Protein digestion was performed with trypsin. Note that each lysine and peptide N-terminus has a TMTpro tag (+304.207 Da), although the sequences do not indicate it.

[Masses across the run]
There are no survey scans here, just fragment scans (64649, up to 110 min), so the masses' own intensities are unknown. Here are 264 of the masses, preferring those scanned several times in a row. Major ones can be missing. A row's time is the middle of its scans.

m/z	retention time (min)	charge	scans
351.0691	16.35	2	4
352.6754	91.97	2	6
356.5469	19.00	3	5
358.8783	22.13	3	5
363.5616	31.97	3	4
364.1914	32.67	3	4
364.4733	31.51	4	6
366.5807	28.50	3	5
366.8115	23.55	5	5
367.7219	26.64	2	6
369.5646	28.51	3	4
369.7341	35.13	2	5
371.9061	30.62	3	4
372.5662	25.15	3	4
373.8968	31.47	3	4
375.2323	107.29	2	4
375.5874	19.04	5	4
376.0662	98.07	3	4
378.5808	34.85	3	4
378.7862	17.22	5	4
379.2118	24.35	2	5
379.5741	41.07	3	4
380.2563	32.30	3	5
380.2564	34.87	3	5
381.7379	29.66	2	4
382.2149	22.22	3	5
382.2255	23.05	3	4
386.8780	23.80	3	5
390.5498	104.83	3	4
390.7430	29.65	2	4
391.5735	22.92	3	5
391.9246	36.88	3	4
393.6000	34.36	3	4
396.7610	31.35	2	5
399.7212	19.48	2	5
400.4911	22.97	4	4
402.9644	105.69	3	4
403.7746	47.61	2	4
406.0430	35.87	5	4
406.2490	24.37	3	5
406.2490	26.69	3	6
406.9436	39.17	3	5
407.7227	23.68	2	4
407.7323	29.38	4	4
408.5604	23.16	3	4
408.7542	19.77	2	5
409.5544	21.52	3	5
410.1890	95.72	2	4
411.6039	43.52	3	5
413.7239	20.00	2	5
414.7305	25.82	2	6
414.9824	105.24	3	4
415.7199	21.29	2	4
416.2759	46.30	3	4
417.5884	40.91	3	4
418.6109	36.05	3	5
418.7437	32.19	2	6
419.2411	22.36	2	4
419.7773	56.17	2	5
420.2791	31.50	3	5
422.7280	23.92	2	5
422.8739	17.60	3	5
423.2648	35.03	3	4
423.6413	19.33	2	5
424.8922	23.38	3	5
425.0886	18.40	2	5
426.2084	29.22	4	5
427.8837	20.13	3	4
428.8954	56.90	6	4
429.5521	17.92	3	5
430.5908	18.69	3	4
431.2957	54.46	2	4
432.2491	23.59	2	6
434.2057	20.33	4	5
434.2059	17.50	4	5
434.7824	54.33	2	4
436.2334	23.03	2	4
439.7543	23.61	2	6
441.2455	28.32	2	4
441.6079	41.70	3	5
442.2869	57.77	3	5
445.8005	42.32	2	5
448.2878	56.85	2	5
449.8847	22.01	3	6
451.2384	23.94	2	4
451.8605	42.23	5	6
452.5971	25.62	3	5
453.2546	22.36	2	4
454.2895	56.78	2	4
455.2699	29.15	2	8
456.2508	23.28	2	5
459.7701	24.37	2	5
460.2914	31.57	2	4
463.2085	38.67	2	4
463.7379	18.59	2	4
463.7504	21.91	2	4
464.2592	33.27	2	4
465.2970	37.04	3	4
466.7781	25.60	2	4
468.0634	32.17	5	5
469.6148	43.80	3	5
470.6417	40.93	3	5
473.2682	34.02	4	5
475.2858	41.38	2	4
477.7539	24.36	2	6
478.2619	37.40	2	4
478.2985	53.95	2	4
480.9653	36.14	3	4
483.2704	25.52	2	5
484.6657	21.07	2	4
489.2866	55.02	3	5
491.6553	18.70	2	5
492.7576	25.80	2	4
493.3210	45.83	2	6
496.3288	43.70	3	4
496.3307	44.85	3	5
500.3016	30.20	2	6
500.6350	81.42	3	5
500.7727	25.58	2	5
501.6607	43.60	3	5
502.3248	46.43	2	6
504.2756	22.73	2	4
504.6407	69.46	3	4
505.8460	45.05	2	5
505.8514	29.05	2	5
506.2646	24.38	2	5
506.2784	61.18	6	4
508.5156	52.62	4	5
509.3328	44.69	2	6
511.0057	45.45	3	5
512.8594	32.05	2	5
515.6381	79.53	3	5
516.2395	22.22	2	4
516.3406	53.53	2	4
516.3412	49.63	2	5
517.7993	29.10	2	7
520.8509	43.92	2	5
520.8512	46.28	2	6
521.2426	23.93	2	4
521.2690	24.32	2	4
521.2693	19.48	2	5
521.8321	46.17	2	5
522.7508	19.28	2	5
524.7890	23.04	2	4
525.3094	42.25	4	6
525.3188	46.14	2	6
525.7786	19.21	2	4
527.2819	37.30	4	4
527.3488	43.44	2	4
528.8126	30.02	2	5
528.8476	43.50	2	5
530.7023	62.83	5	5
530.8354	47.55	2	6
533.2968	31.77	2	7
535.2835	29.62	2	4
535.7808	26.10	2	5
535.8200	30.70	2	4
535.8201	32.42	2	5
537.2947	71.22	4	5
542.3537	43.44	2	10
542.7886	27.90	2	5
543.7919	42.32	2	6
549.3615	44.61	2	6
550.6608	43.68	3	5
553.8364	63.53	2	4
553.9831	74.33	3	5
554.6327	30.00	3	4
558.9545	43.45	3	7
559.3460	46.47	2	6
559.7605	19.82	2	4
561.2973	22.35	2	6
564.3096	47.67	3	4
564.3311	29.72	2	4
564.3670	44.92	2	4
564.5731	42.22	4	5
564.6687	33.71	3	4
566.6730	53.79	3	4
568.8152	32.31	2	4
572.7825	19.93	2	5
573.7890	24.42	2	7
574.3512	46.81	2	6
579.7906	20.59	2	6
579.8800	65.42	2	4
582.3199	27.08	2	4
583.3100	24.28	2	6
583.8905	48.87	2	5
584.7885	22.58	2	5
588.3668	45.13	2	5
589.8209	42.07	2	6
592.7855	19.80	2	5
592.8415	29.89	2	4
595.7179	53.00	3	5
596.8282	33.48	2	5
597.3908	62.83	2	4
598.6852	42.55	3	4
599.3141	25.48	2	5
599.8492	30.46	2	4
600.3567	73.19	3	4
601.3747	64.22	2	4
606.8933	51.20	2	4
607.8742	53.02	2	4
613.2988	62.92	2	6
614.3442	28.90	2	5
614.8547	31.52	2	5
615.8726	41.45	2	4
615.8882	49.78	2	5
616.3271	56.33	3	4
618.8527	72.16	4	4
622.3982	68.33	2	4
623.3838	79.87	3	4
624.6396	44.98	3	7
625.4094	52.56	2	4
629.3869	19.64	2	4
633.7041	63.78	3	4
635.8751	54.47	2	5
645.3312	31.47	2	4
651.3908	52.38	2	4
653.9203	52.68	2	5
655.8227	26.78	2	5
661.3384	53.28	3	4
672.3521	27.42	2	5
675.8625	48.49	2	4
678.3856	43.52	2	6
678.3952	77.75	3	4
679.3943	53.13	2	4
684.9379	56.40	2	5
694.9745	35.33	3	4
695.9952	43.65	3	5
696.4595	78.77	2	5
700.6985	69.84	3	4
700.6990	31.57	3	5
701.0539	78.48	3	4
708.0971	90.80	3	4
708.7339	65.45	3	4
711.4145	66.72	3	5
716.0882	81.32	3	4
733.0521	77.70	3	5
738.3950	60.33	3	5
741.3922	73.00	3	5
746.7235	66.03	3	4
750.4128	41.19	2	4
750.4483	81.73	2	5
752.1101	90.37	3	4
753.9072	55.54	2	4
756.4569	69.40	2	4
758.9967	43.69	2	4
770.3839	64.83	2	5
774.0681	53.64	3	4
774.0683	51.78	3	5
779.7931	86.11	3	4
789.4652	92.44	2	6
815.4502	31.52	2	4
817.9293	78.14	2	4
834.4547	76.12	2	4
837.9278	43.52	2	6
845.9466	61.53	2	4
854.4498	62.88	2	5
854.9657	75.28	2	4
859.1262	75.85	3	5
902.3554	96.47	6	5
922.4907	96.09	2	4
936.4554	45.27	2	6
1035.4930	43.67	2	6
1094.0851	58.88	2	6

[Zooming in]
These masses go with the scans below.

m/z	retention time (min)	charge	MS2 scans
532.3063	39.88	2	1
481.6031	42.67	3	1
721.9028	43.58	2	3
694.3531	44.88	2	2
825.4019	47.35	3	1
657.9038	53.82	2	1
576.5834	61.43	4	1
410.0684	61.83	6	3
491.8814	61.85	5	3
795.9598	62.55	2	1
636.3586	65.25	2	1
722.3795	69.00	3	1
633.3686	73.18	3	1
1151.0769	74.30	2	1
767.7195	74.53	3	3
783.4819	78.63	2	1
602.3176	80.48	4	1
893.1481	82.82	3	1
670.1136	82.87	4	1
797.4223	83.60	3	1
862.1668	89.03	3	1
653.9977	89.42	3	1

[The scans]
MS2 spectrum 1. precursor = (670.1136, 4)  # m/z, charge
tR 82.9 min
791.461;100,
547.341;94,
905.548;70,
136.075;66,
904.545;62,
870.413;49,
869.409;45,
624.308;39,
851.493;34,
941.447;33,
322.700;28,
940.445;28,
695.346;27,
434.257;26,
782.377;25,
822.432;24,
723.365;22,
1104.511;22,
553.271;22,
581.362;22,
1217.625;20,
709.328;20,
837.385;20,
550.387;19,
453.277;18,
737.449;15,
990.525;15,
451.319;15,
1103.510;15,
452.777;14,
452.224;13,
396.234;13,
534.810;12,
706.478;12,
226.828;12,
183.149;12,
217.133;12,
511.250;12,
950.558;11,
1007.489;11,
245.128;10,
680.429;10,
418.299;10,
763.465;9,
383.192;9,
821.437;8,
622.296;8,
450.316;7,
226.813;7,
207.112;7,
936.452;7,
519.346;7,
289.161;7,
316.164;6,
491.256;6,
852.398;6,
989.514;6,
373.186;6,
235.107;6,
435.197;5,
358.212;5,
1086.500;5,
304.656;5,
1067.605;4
Labelled peaks: 491.256 is y4, 622.296 is y5 +M, 709.328 is y6 +S, 837.385 is y7 +Q, 936.452 is y8 +V, 1007.489 is y9 +A, 1217.625 is y11 +PI, 418.299 is b1 +I, 581.362 is b2 +Y, 680.429 is b3 +V, 737.449 is b4 +G, 851.493 is b5 +N, 950.558 is b6 +V, 373.186 is y3-NH3, 383.192 is internal PIGD, 511.250 is internal PIGDGA, 136.075 is imm Y
Call: IYVGNVPIGDGAPIAVQSMTNTR
Confidence: very strong
Likely co-fragmented peptide: EIPFLYASSAATYGGR (3+, m/z 669.69): 289.161 is y3, 452.224 is y4, 547.341 is b2, 553.271 is y5, 624.308 is y6, 695.346 is y7, 782.377 is y8, 791.461 is b4, 869.409 is y9, 904.545 is b5, 940.445 is y10, 1067.605 is b6, 1103.510 is y11

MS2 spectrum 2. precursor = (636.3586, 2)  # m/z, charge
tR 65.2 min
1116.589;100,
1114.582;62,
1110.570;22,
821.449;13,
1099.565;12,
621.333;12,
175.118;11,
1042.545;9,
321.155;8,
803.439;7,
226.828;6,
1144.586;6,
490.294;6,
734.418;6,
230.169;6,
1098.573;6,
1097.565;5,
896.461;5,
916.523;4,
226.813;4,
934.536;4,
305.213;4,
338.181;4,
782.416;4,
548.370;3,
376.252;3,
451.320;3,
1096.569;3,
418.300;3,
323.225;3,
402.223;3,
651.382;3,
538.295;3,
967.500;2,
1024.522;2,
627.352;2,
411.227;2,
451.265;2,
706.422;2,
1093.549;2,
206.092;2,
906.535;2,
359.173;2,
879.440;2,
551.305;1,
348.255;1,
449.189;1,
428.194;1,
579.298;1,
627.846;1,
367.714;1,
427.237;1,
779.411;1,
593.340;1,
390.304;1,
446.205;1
Labelled peaks: 175.118 is y1 +R, 338.181 is y2 +Y, 451.265 is y3 +I, 538.295 is y4 +S, 651.382 is y5 +L, 782.416 is y6 +M, 896.461 is y7 +N, 376.252 is b1 +A, 490.294 is b2 +N, 621.333 is b3 +M, 734.418 is b4 +L, 821.449 is b5 +S, 934.536 is b6 +I, 321.155 is y2-NH3, 879.440 is y7-NH3, 803.439 is b5-H2O, 916.523 is b6-H2O, 348.255 is a1, 593.340 is a3, 706.422 is a4, 906.535 is a6, 627.352 is precursor-H2O++, 627.846 is precursor-NH3++, 359.173 is internal NML, 446.205 is internal NMLS, 305.213 is cleaved tag
Call: ANMLSIYR
Confidence: very strong

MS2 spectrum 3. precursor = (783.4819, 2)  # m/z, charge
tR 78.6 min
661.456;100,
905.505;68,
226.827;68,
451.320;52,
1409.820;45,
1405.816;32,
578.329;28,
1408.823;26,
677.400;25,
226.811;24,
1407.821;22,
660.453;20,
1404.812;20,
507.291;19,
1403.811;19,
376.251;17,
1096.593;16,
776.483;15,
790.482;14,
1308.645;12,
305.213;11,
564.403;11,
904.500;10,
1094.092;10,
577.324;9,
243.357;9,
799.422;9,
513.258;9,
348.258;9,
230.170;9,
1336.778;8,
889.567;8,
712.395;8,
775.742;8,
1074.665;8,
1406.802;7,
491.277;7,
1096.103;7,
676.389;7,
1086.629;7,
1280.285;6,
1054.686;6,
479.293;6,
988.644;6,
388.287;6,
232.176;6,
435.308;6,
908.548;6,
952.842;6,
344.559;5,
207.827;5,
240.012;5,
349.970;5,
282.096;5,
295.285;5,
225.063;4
Labelled peaks: 451.320 is y1 +K, 564.403 is y2 +I, 661.456 is y3 +P, 776.483 is y4 +D, 889.567 is y5 +L, 988.644 is y6 +V, 376.251 is b1 +A, 507.291 is b2 +M, 578.329 is b3 +A, 677.400 is b4 +V, 790.482 is b5 +L, 905.505 is b6 +D, 348.258 is a1, 479.293 is a2, 305.213 is cleaved tag
Call: AMAVLDPIK
Confidence: very strong

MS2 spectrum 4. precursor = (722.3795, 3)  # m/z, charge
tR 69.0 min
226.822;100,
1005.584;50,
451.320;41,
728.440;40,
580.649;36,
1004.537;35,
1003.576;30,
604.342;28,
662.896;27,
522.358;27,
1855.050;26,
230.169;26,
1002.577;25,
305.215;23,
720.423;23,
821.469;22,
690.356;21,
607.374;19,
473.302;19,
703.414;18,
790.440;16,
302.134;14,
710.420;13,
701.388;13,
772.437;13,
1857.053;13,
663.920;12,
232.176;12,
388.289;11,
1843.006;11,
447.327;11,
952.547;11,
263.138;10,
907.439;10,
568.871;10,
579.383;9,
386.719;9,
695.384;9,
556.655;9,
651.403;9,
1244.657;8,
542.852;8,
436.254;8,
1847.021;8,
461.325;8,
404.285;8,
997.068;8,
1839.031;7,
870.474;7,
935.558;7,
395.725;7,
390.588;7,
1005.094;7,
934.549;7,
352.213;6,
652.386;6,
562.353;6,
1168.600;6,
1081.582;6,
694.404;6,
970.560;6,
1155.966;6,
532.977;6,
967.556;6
Labelled peaks: -
Call: no confident match

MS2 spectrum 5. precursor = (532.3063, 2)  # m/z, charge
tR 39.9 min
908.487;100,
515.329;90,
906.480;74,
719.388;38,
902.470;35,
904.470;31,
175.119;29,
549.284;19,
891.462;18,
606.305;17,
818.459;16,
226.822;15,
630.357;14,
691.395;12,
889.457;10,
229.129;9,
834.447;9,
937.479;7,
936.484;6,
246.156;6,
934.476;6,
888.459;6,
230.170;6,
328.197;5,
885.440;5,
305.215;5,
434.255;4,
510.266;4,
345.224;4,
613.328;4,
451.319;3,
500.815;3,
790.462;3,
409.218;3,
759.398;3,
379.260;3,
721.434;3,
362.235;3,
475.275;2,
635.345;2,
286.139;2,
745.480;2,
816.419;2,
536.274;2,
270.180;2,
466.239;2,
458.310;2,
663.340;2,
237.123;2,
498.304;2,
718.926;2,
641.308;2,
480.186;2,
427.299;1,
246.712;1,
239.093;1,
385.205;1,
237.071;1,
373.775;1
Labelled peaks: 175.119 is y1 +R, 246.156 is y2 +A, 345.224 is y3 +V, 458.310 is y4 +L, 515.329 is y5 +G, 630.357 is y6 +D, 434.255 is b1 +E, 549.284 is b2 +D, 606.305 is b3 +G, 719.388 is b4 +L, 818.459 is b5 +V, 229.129 is y2-NH3, 328.197 is y3-NH3, 498.304 is y5-NH3, 613.328 is y6-NH3, 691.395 is a4, 790.462 is a5, 270.180 is internal GLV, 286.139 is internal DGL, 385.205 is internal DGLV, 305.215 is cleaved tag
Call: EDGLVAR
Confidence: very strong

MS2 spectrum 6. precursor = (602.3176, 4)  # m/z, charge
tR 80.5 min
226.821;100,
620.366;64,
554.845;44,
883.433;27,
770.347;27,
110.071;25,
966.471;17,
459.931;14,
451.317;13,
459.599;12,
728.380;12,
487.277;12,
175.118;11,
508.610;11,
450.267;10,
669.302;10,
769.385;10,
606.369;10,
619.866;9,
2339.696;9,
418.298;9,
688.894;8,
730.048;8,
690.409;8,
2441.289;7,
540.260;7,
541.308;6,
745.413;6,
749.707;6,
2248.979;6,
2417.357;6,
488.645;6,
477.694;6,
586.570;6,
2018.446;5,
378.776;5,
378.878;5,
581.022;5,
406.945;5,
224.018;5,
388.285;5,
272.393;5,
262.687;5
Labelled peaks: 175.118 is y1 +R, 540.260 is y4 +YMA, 669.302 is y5 +E, 770.347 is y6 +T, 883.433 is y7 +L, 418.298 is b1 +L, 554.845 is b4++ +KEE, 620.366 is b5++ +M, 688.894 is b6++ +H, 459.599 is b6+++, 508.610 is b7+++ +M[Oxidation], 966.471 is y8-CH4SO, 110.071 is imm H, 459.931 is b6+++ isotope
Call: LKEEMHM[Oxidation]LTEYMAR
Confidence: very strong

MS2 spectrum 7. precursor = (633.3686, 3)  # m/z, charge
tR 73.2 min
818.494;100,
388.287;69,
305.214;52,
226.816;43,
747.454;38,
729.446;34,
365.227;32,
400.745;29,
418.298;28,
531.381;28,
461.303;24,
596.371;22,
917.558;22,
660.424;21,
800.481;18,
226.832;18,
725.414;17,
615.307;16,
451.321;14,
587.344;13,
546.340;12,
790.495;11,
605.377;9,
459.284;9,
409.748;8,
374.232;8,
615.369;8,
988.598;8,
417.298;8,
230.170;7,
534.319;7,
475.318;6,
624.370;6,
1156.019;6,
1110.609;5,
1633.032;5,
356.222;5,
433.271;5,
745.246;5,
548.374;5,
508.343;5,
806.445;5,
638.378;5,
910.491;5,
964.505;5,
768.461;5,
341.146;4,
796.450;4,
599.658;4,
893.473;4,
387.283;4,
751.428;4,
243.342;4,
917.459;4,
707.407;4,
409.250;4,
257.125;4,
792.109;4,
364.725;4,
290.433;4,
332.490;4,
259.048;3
Labelled peaks: 451.321 is y1 +K, 725.414 is y3 +E[Dehydrated]Y, 796.450 is y4 +A, 910.491 is y5 +N, 418.298 is b1 +L, 531.381 is b2 +I, 660.424 is b3 +E, 747.454 is b4 +S, 818.494 is b5 +A, 917.558 is b6 +V, 988.598 is b7 +A, 596.371 is y2-H2O, 707.407 is y3-H2O, 893.473 is y5-NH3, 964.505 is y6-NH3, 729.446 is b4-H2O, 800.481 is b5-H2O, 790.495 is a5, 257.125 is internal ANA, 305.214 is cleaved tag
Call: LIESAVANAE[Dehydrated]YK
Confidence: weak

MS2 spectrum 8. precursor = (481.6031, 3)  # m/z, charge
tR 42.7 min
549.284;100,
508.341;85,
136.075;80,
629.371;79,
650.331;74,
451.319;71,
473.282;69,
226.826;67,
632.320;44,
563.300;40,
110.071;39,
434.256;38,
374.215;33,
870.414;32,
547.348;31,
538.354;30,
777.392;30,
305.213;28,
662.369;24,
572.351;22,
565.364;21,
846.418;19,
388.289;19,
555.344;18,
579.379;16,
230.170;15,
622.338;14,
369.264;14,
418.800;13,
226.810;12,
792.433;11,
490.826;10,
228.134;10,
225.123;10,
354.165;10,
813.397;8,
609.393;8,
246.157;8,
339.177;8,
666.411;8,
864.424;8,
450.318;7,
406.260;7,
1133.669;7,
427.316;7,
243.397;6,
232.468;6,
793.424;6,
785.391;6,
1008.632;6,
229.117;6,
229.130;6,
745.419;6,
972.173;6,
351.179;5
Labelled peaks: 451.319 is y1 +K, 508.341 is y2 +G, 579.379 is y3 +A, 666.411 is y4 +S, 434.256 is b1 +E, 549.284 is b2 +D, 662.369 is b3 +I, 777.392 is b4 +D, 864.424 is b5 +S, 246.157 is y2-NH3++, 846.418 is b5-H2O, 406.260 is a1, 305.213 is cleaved tag
Call: EDIDSAGK
Confidence: very strong
Likely co-fragmented peptide: EESYGVVQAR (3+, m/z 481.26): 374.215 is y3, 473.282 is y4, 563.300 is b2, 572.351 is y5, 629.371 is y6, 650.331 is b3, 792.433 is y7, 813.397 is b4, 870.414 is b5

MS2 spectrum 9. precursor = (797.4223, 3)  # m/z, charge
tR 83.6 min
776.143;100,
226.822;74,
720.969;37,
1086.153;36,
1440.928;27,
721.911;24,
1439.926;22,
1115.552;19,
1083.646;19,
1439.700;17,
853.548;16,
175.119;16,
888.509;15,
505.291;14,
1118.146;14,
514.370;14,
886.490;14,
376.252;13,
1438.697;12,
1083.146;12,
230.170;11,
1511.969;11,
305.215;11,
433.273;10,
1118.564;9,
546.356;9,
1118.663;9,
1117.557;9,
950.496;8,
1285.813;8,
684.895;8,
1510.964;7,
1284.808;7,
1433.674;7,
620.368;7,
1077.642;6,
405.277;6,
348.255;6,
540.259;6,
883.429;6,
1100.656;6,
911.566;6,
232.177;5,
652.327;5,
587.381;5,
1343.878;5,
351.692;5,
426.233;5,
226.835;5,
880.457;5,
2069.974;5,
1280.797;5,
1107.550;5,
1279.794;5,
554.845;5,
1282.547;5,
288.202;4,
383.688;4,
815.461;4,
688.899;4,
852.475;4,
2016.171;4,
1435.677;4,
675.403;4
Compared with scan 6, the neutral mass is about 16.00 Da lighter. The peaks in common include that scan's b4++, b5++, b6++, y1, y4 and y7.
Labelled peaks: 175.119 is y1 +R, 540.259 is y4 +YMA, 883.429 is y7 +LTE, 554.845 is b4++, 620.368 is b5++ +M, 688.899 is b6++ +H, 852.475 is b9-H2O++, 305.215 is cleaved tag
Call: LKEEMHMLTEYMAR
Confidence: strong
Likely co-fragmented peptide: AEM[Oxidation]NIAPGKPLELLLR (3+, m/z 797.14): 288.202 is y2, 505.291 is b2, 514.370 is y4, 652.327 is b3, 853.548 is y7, 950.496 is b6, 1439.926 is y10, 1510.964 is y11

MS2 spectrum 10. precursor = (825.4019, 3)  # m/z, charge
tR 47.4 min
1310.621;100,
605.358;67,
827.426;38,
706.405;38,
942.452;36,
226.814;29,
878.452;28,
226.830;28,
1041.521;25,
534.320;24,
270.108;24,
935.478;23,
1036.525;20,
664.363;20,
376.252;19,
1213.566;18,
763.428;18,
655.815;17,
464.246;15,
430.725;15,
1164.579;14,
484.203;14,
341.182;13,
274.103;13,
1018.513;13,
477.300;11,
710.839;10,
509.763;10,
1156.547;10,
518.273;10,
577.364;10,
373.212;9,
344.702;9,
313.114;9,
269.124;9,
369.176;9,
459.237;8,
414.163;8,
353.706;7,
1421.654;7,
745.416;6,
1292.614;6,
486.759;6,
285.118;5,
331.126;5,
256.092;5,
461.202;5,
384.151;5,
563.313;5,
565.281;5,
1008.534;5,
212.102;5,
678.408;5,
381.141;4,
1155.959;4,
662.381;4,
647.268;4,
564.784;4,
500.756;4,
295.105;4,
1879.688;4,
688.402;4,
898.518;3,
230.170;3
Labelled peaks: 464.246 is y4, 563.313 is y5 +V, 664.363 is y6 +T, 827.426 is y7 +Y, 942.452 is y8 +D, 1041.521 is y9 +V, 1156.547 is y10 +D, 1213.566 is y11 +G, 1310.621 is y12 +P, 655.815 is y12++, 376.252 is b1 +A, 477.300 is b2 +T, 534.320 is b3 +G, 605.358 is b4 +A, 706.405 is b5 +T, 763.428 is b6 +G, 878.452 is b7 +D, 935.478 is b8 +G, 1036.525 is b9 +T, 1164.579 is b10 +Q, 1292.614 is y12-H2O, 1421.654 is y13-NH3, 710.839 is y13-H2O++, 688.402 is b5-H2O, 745.416 is b6-H2O, 1018.513 is b9-H2O, 577.364 is a4, 678.408 is a5, 1008.534 is a9, 256.092 is internal TGD-H2O, 270.108 is internal PGD, 274.103 is internal TGD, 331.126 is internal TGDG, 369.176 is internal PGDV, 484.203 is internal PGDVD, 647.268 is internal PGDVDY
Call: ATGATGDGTQPGDVDYTVSTTR
Confidence: very strong

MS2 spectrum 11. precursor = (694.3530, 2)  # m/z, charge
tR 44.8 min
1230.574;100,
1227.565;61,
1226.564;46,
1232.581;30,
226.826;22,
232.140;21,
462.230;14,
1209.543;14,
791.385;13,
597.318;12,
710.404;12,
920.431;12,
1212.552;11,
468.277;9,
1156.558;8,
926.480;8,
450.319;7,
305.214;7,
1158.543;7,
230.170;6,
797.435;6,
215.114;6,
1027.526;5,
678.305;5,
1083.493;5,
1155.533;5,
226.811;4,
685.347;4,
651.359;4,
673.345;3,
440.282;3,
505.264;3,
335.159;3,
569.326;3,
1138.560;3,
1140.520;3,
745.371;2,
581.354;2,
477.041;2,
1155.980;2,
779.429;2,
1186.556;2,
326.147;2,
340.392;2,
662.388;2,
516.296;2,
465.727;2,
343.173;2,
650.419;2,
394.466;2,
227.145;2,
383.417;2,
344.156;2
Labelled peaks: 232.140 is y2 +GR, 462.230 is y4 +TE, 678.305 is y6 +SE, 791.385 is y7 +L, 920.431 is y8 +E, 468.277 is b1 +Y, 597.318 is b2 +E, 710.404 is b3 +L, 797.435 is b4 +S, 926.480 is b5 +E, 1027.526 is b6 +T, 1156.558 is b7 +E, 215.114 is y2-NH3, 343.173 is y3-H2O, 344.156 is y3-NH3, 779.429 is b4-H2O, 1138.560 is b7-H2O, 440.282 is a1, 569.326 is a2, 685.347 is precursor-H2O++, 305.214 is cleaved tag
Call: YELSETEGR
Confidence: very strong

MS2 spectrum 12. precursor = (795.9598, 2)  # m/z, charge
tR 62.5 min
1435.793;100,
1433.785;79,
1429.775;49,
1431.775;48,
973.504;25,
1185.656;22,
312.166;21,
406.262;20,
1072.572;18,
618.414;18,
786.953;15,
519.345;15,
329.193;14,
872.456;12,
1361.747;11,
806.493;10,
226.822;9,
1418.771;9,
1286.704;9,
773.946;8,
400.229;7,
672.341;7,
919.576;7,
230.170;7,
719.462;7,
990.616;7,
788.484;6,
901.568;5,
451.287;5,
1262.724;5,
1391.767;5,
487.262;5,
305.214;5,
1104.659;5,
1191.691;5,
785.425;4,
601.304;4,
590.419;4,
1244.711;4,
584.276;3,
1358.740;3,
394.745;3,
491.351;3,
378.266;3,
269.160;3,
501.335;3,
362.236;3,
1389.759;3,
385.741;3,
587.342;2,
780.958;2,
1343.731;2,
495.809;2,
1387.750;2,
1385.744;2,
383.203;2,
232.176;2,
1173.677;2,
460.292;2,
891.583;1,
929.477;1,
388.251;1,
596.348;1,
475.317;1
Labelled peaks: 329.193 is y3 +PGR, 400.229 is y4 +A, 487.262 is y5 +S, 601.304 is y6 +N, 672.341 is y7 +A, 785.425 is y8 +I, 872.456 is y9 +S, 973.504 is y10 +T, 1072.572 is y11 +V, 1185.656 is y12 +L, 406.262 is b1 +T, 519.345 is b2 +L, 618.414 is b3 +V, 719.462 is b4 +T, 806.493 is b5 +S, 919.576 is b6 +I, 990.616 is b7 +A, 1104.659 is b8 +N, 1191.691 is b9 +S, 1262.724 is b10 +A, 312.166 is y3-NH3, 383.203 is y4-NH3, 584.276 is y6-NH3, 501.335 is b2-H2O, 788.484 is b5-H2O, 901.568 is b6-H2O, 1173.677 is b9-H2O, 1244.711 is b10-H2O, 378.266 is a1, 491.351 is a2, 590.419 is a3, 891.583 is a6, 786.953 is precursor-H2O++, 305.214 is cleaved tag
Call: TLVTSIANSAPGR
Confidence: very strong

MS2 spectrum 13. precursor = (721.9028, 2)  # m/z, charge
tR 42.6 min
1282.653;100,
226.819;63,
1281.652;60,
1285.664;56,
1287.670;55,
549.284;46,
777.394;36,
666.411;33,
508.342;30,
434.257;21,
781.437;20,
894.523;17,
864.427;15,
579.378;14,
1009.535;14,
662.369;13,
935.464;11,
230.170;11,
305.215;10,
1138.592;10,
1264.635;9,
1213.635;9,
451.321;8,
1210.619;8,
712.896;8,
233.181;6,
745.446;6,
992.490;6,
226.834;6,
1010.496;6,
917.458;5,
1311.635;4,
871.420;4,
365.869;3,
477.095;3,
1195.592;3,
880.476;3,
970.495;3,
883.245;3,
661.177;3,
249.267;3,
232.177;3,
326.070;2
Same neutral mass as scan 8, in a different charge state and at about the same time. Recurring here: scan 8's b2, b3, b4, b5, y1, y2, y3 and y4.
Labelled peaks: 451.321 is y1 +K, 508.342 is y2 +G, 579.378 is y3 +A, 666.411 is y4 +S, 781.437 is y5 +D, 894.523 is y6 +I, 434.257 is b1 +E, 549.284 is b2 +D, 662.369 is b3 +I, 777.394 is b4 +D, 864.427 is b5 +S, 935.464 is b6 +A, 992.490 is b7 +G, 917.458 is b6-H2O, 712.896 is precursor-H2O++, 305.215 is cleaved tag
Call: EDIDSAGK
Confidence: very strong

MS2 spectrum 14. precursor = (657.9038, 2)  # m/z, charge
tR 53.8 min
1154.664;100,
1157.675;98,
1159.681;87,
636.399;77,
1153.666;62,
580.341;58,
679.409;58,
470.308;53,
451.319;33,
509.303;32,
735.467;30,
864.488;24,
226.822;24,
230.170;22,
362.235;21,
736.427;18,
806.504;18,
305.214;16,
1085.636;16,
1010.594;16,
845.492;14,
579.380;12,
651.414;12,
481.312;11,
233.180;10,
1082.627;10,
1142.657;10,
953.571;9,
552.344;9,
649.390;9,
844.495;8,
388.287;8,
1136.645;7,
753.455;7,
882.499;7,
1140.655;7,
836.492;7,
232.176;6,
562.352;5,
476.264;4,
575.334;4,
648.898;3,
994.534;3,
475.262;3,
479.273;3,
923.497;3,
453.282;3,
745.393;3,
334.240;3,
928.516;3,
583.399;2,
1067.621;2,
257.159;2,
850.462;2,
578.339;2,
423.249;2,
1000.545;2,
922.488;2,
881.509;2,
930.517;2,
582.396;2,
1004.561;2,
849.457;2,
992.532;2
Labelled peaks: 451.319 is y1 +K, 579.380 is y2 +Q, 636.399 is y3 +G, 735.467 is y4 +V, 806.504 is y5 +A, 953.571 is y6 +F, 362.235 is b1 +G, 509.303 is b2 +F, 580.341 is b3 +A, 679.409 is b4 +V, 736.427 is b5 +G, 864.488 is b6 +Q, 562.352 is y2-NH3, 334.240 is a1, 481.312 is a2, 552.344 is a3, 651.414 is a4, 836.492 is a6, 648.898 is precursor-H2O++, 649.390 is precursor-NH3++, 305.214 is cleaved tag
Call: GFAVGQK
Confidence: very strong

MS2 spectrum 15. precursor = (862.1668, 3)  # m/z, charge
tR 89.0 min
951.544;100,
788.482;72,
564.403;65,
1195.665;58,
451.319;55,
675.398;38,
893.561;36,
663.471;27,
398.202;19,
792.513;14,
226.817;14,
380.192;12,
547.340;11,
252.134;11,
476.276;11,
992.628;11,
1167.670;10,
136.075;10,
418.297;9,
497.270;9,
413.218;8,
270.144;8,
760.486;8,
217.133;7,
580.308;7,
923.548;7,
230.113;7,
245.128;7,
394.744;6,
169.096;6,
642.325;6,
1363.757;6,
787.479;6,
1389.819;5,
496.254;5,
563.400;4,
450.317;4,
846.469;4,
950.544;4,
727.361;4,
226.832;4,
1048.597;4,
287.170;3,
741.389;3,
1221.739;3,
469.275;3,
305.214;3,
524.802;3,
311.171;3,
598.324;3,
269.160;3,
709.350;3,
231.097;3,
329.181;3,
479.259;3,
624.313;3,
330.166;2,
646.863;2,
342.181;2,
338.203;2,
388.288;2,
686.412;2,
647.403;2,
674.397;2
Labelled peaks: 451.319 is y1 +K, 564.403 is y2 +L, 663.471 is y3 +V, 792.513 is y4 +E, 893.561 is y5 +T, 992.628 is y6 +V, 1221.739 is y8 +TQ, 1389.819 is y10 +PA, 418.297 is b1 +L, 547.340 is b2 +E, 675.398 is b3 +Q, 788.482 is b4 +I, 951.544 is b5 +Y, 1048.597 is b6 +P, 1195.665 is b7 +F, 1363.757 is b9 +PA, 686.412 is y10-H2O++, 647.403 is a3, 760.486 is a4, 923.548 is a5, 1167.670 is a7, 169.096 is internal PA, 217.133 is internal PF-CO, 230.113 is internal TQ, 231.097 is internal TE, 245.128 is internal PF, 252.134 is internal PAT-H2O, 270.144 is internal PAT, 311.171 is internal TQV-H2O, 329.181 is internal TQV, 330.166 is internal VTE, 342.181 is internal PFP, 398.202 is internal PATQ, 413.218 is internal PFPA, 497.270 is internal PATQV, 642.325 is internal PFPATQ, 136.075 is imm Y, 305.214 is cleaved tag
Call: LEQIYPFPATQVTEVLK
Confidence: very strong

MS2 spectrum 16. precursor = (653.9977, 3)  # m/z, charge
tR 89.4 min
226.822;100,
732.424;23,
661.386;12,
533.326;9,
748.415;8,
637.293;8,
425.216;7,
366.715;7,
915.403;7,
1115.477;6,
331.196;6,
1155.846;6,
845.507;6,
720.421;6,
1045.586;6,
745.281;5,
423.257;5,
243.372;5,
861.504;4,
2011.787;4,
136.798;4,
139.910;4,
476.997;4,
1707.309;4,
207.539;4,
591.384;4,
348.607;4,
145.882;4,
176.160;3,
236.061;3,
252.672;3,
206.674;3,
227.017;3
Labelled peaks: 425.216 is y3 +YSR, 637.293 is y5 +PD, 915.403 is y7 +MF, 1115.477 is y9 +AE, 533.326 is b2 +LD, 661.386 is b3 +Q, 732.424 is b4 +A, 845.507 is b5 +L, 1045.586 is b7 +AE
Call: LDQALAEMFPDYSR
Confidence: very strong

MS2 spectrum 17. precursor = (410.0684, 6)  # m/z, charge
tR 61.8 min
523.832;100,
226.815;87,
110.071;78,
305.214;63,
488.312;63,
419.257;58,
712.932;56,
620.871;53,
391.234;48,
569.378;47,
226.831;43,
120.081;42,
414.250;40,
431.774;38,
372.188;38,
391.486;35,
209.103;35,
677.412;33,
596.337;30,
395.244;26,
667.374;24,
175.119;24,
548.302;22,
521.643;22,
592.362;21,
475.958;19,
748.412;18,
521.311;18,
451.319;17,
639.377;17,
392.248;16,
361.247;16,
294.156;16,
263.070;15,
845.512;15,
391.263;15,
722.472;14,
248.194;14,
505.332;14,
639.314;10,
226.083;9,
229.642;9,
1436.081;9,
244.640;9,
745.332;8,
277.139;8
Labelled peaks: 175.119 is y1 +R, 569.378 is y5, 431.774 is y7++ +HR, 488.312 is y8++ +L, 523.832 is y9++ +A, 592.362 is y10++ +H, 395.244 is y10+++, 620.871 is y11++ +G, 414.250 is y11+++, 677.412 is y12++ +L, 712.932 is y13++ +A, 521.311 is y14+++ +H, 419.257 is b1 +N, 548.302 is b2 +E, 845.512 is y7-NH3, 391.263 is a1, 209.103 is internal AH, 110.071 is imm H, 120.081 is imm F, 305.214 is cleaved tag, 521.643 is y14+++ isotope
Call: NEQFAHALGHALHRPAILR
Confidence: very strong

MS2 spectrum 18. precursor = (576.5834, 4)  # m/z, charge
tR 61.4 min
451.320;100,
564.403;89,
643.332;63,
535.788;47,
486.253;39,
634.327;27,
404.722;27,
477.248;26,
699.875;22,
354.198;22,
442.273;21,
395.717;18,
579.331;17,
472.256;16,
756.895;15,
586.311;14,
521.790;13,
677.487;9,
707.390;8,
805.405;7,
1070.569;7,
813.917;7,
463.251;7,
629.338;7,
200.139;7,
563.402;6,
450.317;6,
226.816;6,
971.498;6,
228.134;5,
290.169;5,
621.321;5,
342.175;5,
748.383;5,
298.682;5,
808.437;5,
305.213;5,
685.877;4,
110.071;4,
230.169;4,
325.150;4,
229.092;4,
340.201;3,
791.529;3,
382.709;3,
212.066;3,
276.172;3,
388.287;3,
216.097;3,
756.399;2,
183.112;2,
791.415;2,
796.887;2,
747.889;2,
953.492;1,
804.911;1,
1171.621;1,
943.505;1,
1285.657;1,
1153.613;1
Labelled peaks: 451.320 is y1 +K, 564.403 is y2 +I, 677.487 is y3 +L, 791.529 is y4 +N, 442.273 is b1 +H, 579.331 is b2 +H, 290.169 is b2++, 707.390 is b3 +Q, 354.198 is b3++, 808.437 is b4 +T, 404.722 is b4++, 971.498 is b5 +Y, 486.253 is b5++, 1070.569 is b6 +V, 535.788 is b6++, 1171.621 is b7 +T, 586.311 is b7++, 1285.657 is b8 +N, 643.332 is b8++, 699.875 is b9++ +L, 756.895 is b10++ +N, 813.917 is b11++ +N, 791.415 is b4-NH3, 395.717 is b4-H2O++, 953.492 is b5-H2O, 477.248 is b5-H2O++, 1153.613 is b7-H2O, 634.327 is b8-H2O++, 747.889 is b10-H2O++, 748.383 is b10-NH3++, 804.911 is b11-H2O++, 805.405 is b11-NH3++, 943.505 is a5, 200.139 is internal NL-CO, 216.097 is internal TN, 228.134 is internal NL, 229.092 is internal NN, 342.175 is internal NLN, 110.071 is imm H, 305.213 is cleaved tag
Call: HHQTYVTNLNNLIK
Confidence: very strong

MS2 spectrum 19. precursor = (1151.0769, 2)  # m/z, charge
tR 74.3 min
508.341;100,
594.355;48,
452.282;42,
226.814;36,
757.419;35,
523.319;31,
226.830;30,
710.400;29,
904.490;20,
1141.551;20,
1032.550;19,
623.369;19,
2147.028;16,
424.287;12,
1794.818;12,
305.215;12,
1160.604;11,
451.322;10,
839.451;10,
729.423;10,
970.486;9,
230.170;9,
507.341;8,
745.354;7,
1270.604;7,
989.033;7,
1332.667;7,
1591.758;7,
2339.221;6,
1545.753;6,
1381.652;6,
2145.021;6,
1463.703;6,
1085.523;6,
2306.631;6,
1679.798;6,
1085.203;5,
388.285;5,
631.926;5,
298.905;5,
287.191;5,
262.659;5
Labelled peaks: 451.322 is y1 +K, 508.341 is y2 +G, 623.369 is y3 +N[Deamidated], 710.400 is y4 +S, 839.451 is y5 +E, 970.486 is y6 +M, 1141.551 is y8 +GN, 452.282 is b1 +F, 523.319 is b2 +A, 594.355 is b3 +A, 757.419 is b4 +Y, 904.490 is b5 +F, 1032.550 is b6 +Q, 1160.604 is b7 +Q, 1591.758 is b11, 424.287 is a1, 729.423 is a4, 305.215 is cleaved tag
Call: FAAYFQQGNMESN[Deamidated]GK
Confidence: very strong

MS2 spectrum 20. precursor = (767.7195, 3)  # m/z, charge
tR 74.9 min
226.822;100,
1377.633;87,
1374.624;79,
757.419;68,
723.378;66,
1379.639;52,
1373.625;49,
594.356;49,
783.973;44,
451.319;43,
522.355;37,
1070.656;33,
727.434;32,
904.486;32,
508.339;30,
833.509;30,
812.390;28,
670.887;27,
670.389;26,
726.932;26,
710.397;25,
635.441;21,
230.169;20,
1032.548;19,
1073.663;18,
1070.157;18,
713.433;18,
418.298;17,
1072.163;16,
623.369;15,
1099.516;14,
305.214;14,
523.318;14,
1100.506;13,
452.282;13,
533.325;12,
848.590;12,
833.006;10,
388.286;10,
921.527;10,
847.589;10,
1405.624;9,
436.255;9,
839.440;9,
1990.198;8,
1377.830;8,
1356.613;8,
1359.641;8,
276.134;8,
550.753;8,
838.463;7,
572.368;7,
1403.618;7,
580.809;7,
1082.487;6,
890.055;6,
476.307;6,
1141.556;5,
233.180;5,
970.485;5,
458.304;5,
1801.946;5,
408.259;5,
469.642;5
The same neutral mass as scan 19, at another charge. The peaks in common include that scan's b6, y1, y2, y3, y4, y5, y6 and y8.
Labelled peaks: 451.319 is y1 +K, 508.339 is y2 +G, 623.369 is y3 +N[Deamidated], 710.397 is y4 +S, 839.440 is y5 +E, 970.485 is y6 +M, 1141.556 is y8 +GN, 452.282 is b1 +F, 523.318 is b2 +A, 594.356 is b3 +A, 757.419 is b4 +Y, 904.486 is b5 +F, 1032.548 is b6 +Q, 1379.639 is y10-H2O, 305.214 is cleaved tag
Call: FAAYFQQGNMESN[Deamidated]GK
Confidence: very strong

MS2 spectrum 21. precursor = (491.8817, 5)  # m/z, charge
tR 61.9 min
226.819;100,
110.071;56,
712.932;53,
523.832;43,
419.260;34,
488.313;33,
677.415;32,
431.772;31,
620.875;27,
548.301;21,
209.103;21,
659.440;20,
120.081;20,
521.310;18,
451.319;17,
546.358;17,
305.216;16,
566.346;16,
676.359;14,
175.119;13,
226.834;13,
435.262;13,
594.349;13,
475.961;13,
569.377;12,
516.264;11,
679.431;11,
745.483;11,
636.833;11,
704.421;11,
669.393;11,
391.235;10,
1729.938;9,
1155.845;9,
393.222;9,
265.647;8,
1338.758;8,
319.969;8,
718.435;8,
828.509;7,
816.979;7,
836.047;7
The same neutral mass as scan 17, in a different charge state and at about the same time. The peaks in common include scan 17's y5, y7++, y8++, y9++, y11++, y12++, y13++ and y14+++.
Labelled peaks: 175.119 is y1 +R, 569.377 is y5, 431.772 is y7++ +HR, 488.313 is y8++ +L, 523.832 is y9++ +A, 620.875 is y11++ +GH, 677.415 is y12++ +L, 712.932 is y13++ +A, 521.310 is y14+++ +H, 816.979 is y15++ +A, 419.260 is b1 +N, 548.301 is b2 +E, 676.359 is b3 +Q, 516.264 is b6++ +FAH, 636.833 is b9++ +ALG, 704.421 is y13-NH3++, 209.103 is internal AH, 393.222 is internal AHAL, 110.071 is imm H, 120.081 is imm F, 305.216 is cleaved tag
Call: NEQFAHALGHALHRPAILR
Confidence: very strong

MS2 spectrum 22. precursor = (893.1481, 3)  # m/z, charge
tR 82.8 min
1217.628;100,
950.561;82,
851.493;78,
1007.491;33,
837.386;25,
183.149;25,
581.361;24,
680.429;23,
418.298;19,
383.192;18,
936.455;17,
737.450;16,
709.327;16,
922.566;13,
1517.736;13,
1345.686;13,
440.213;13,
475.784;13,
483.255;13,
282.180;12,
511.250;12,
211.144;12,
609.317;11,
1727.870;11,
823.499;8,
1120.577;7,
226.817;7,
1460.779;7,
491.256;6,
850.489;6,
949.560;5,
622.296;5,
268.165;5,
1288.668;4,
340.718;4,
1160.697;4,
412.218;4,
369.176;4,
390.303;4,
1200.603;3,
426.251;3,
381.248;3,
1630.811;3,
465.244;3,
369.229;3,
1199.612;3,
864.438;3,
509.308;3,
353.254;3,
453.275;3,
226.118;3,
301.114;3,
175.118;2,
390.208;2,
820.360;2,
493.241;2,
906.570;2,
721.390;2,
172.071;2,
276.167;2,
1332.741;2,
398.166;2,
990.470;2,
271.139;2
Same neutral mass as scan 1, at another charge and at about the same time. The peaks in common include scan 1's b6, y4, y5, y6, y7, y8, y9 and y11.
Labelled peaks: 175.118 is y1 +R, 276.167 is y2 +T, 390.208 is y3 +N, 491.256 is y4 +T, 622.296 is y5 +M, 709.327 is y6 +S, 837.386 is y7 +Q, 936.455 is y8 +V, 1007.491 is y9 +A, 1120.577 is y10 +I, 1217.628 is y11 +P, 609.317 is y11++, 1288.668 is y12 +A, 1345.686 is y13 +G, 1517.736 is y15 +GD, 1630.811 is y16 +I, 1727.870 is y17 +P, 864.438 is y17++, 418.298 is b1 +I, 581.361 is b2 +Y, 680.429 is b3 +V, 737.450 is b4 +G, 851.493 is b5 +N, 950.561 is b6 +V, 1160.697 is b8 +PI, 1332.741 is b10 +GD, 820.360 is y7-NH3, 990.470 is y9-NH3, 1199.612 is y11-H2O, 1200.603 is y11-NH3, 390.303 is a1, 823.499 is a5, 922.566 is a6, 172.071 is internal GN, 183.149 is internal PI-CO, 211.144 is internal PI, 226.118 is internal GAP, 268.165 is internal PIG, 271.139 is internal VGN, 282.180 is internal API, 301.114 is internal GDGA, 381.248 is internal PIAV, 383.192 is internal PIGD, 440.213 is internal PIGDG, 509.308 is internal PIAVQ, 511.250 is internal PIGDGA
Call: IYVGNVPIGDGAPIAVQSMTNTR
Confidence: very strong

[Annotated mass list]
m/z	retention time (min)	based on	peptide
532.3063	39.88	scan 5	EDGLVAR
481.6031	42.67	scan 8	EDIDSAGK
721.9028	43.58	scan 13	EDIDSAGK
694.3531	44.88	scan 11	YELSETEGR
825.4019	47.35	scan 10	ATGATGDGTQPGDVDYTVSTTR
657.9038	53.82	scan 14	GFAVGQK
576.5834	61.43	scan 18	HHQTYVTNLNNLIK
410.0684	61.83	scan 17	NEQFAHALGHALHRPAILR
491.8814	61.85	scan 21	NEQFAHALGHALHRPAILR
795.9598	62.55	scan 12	TLVTSIANSAPGR
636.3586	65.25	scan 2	ANMLSIYR
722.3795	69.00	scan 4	unlabelled
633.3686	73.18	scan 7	LIESAVANAE[Dehydrated]YK (only a guess)
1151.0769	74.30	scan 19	FAAYFQQGNMESN[Deamidated]GK
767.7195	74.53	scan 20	FAAYFQQGNMESN[Deamidated]GK
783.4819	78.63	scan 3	AMAVLDPIK
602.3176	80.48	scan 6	LKEEMHM[Oxidation]LTEYMAR
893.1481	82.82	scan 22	IYVGNVPIGDGAPIAVQSMTNTR
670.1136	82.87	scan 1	IYVGNVPIGDGAPIAVQSMTNTR
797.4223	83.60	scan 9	LKEEMHMLTEYMAR
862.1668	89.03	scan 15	LEQIYPFPATQVTEVLK
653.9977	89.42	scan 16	LDQALAEMFPDYSR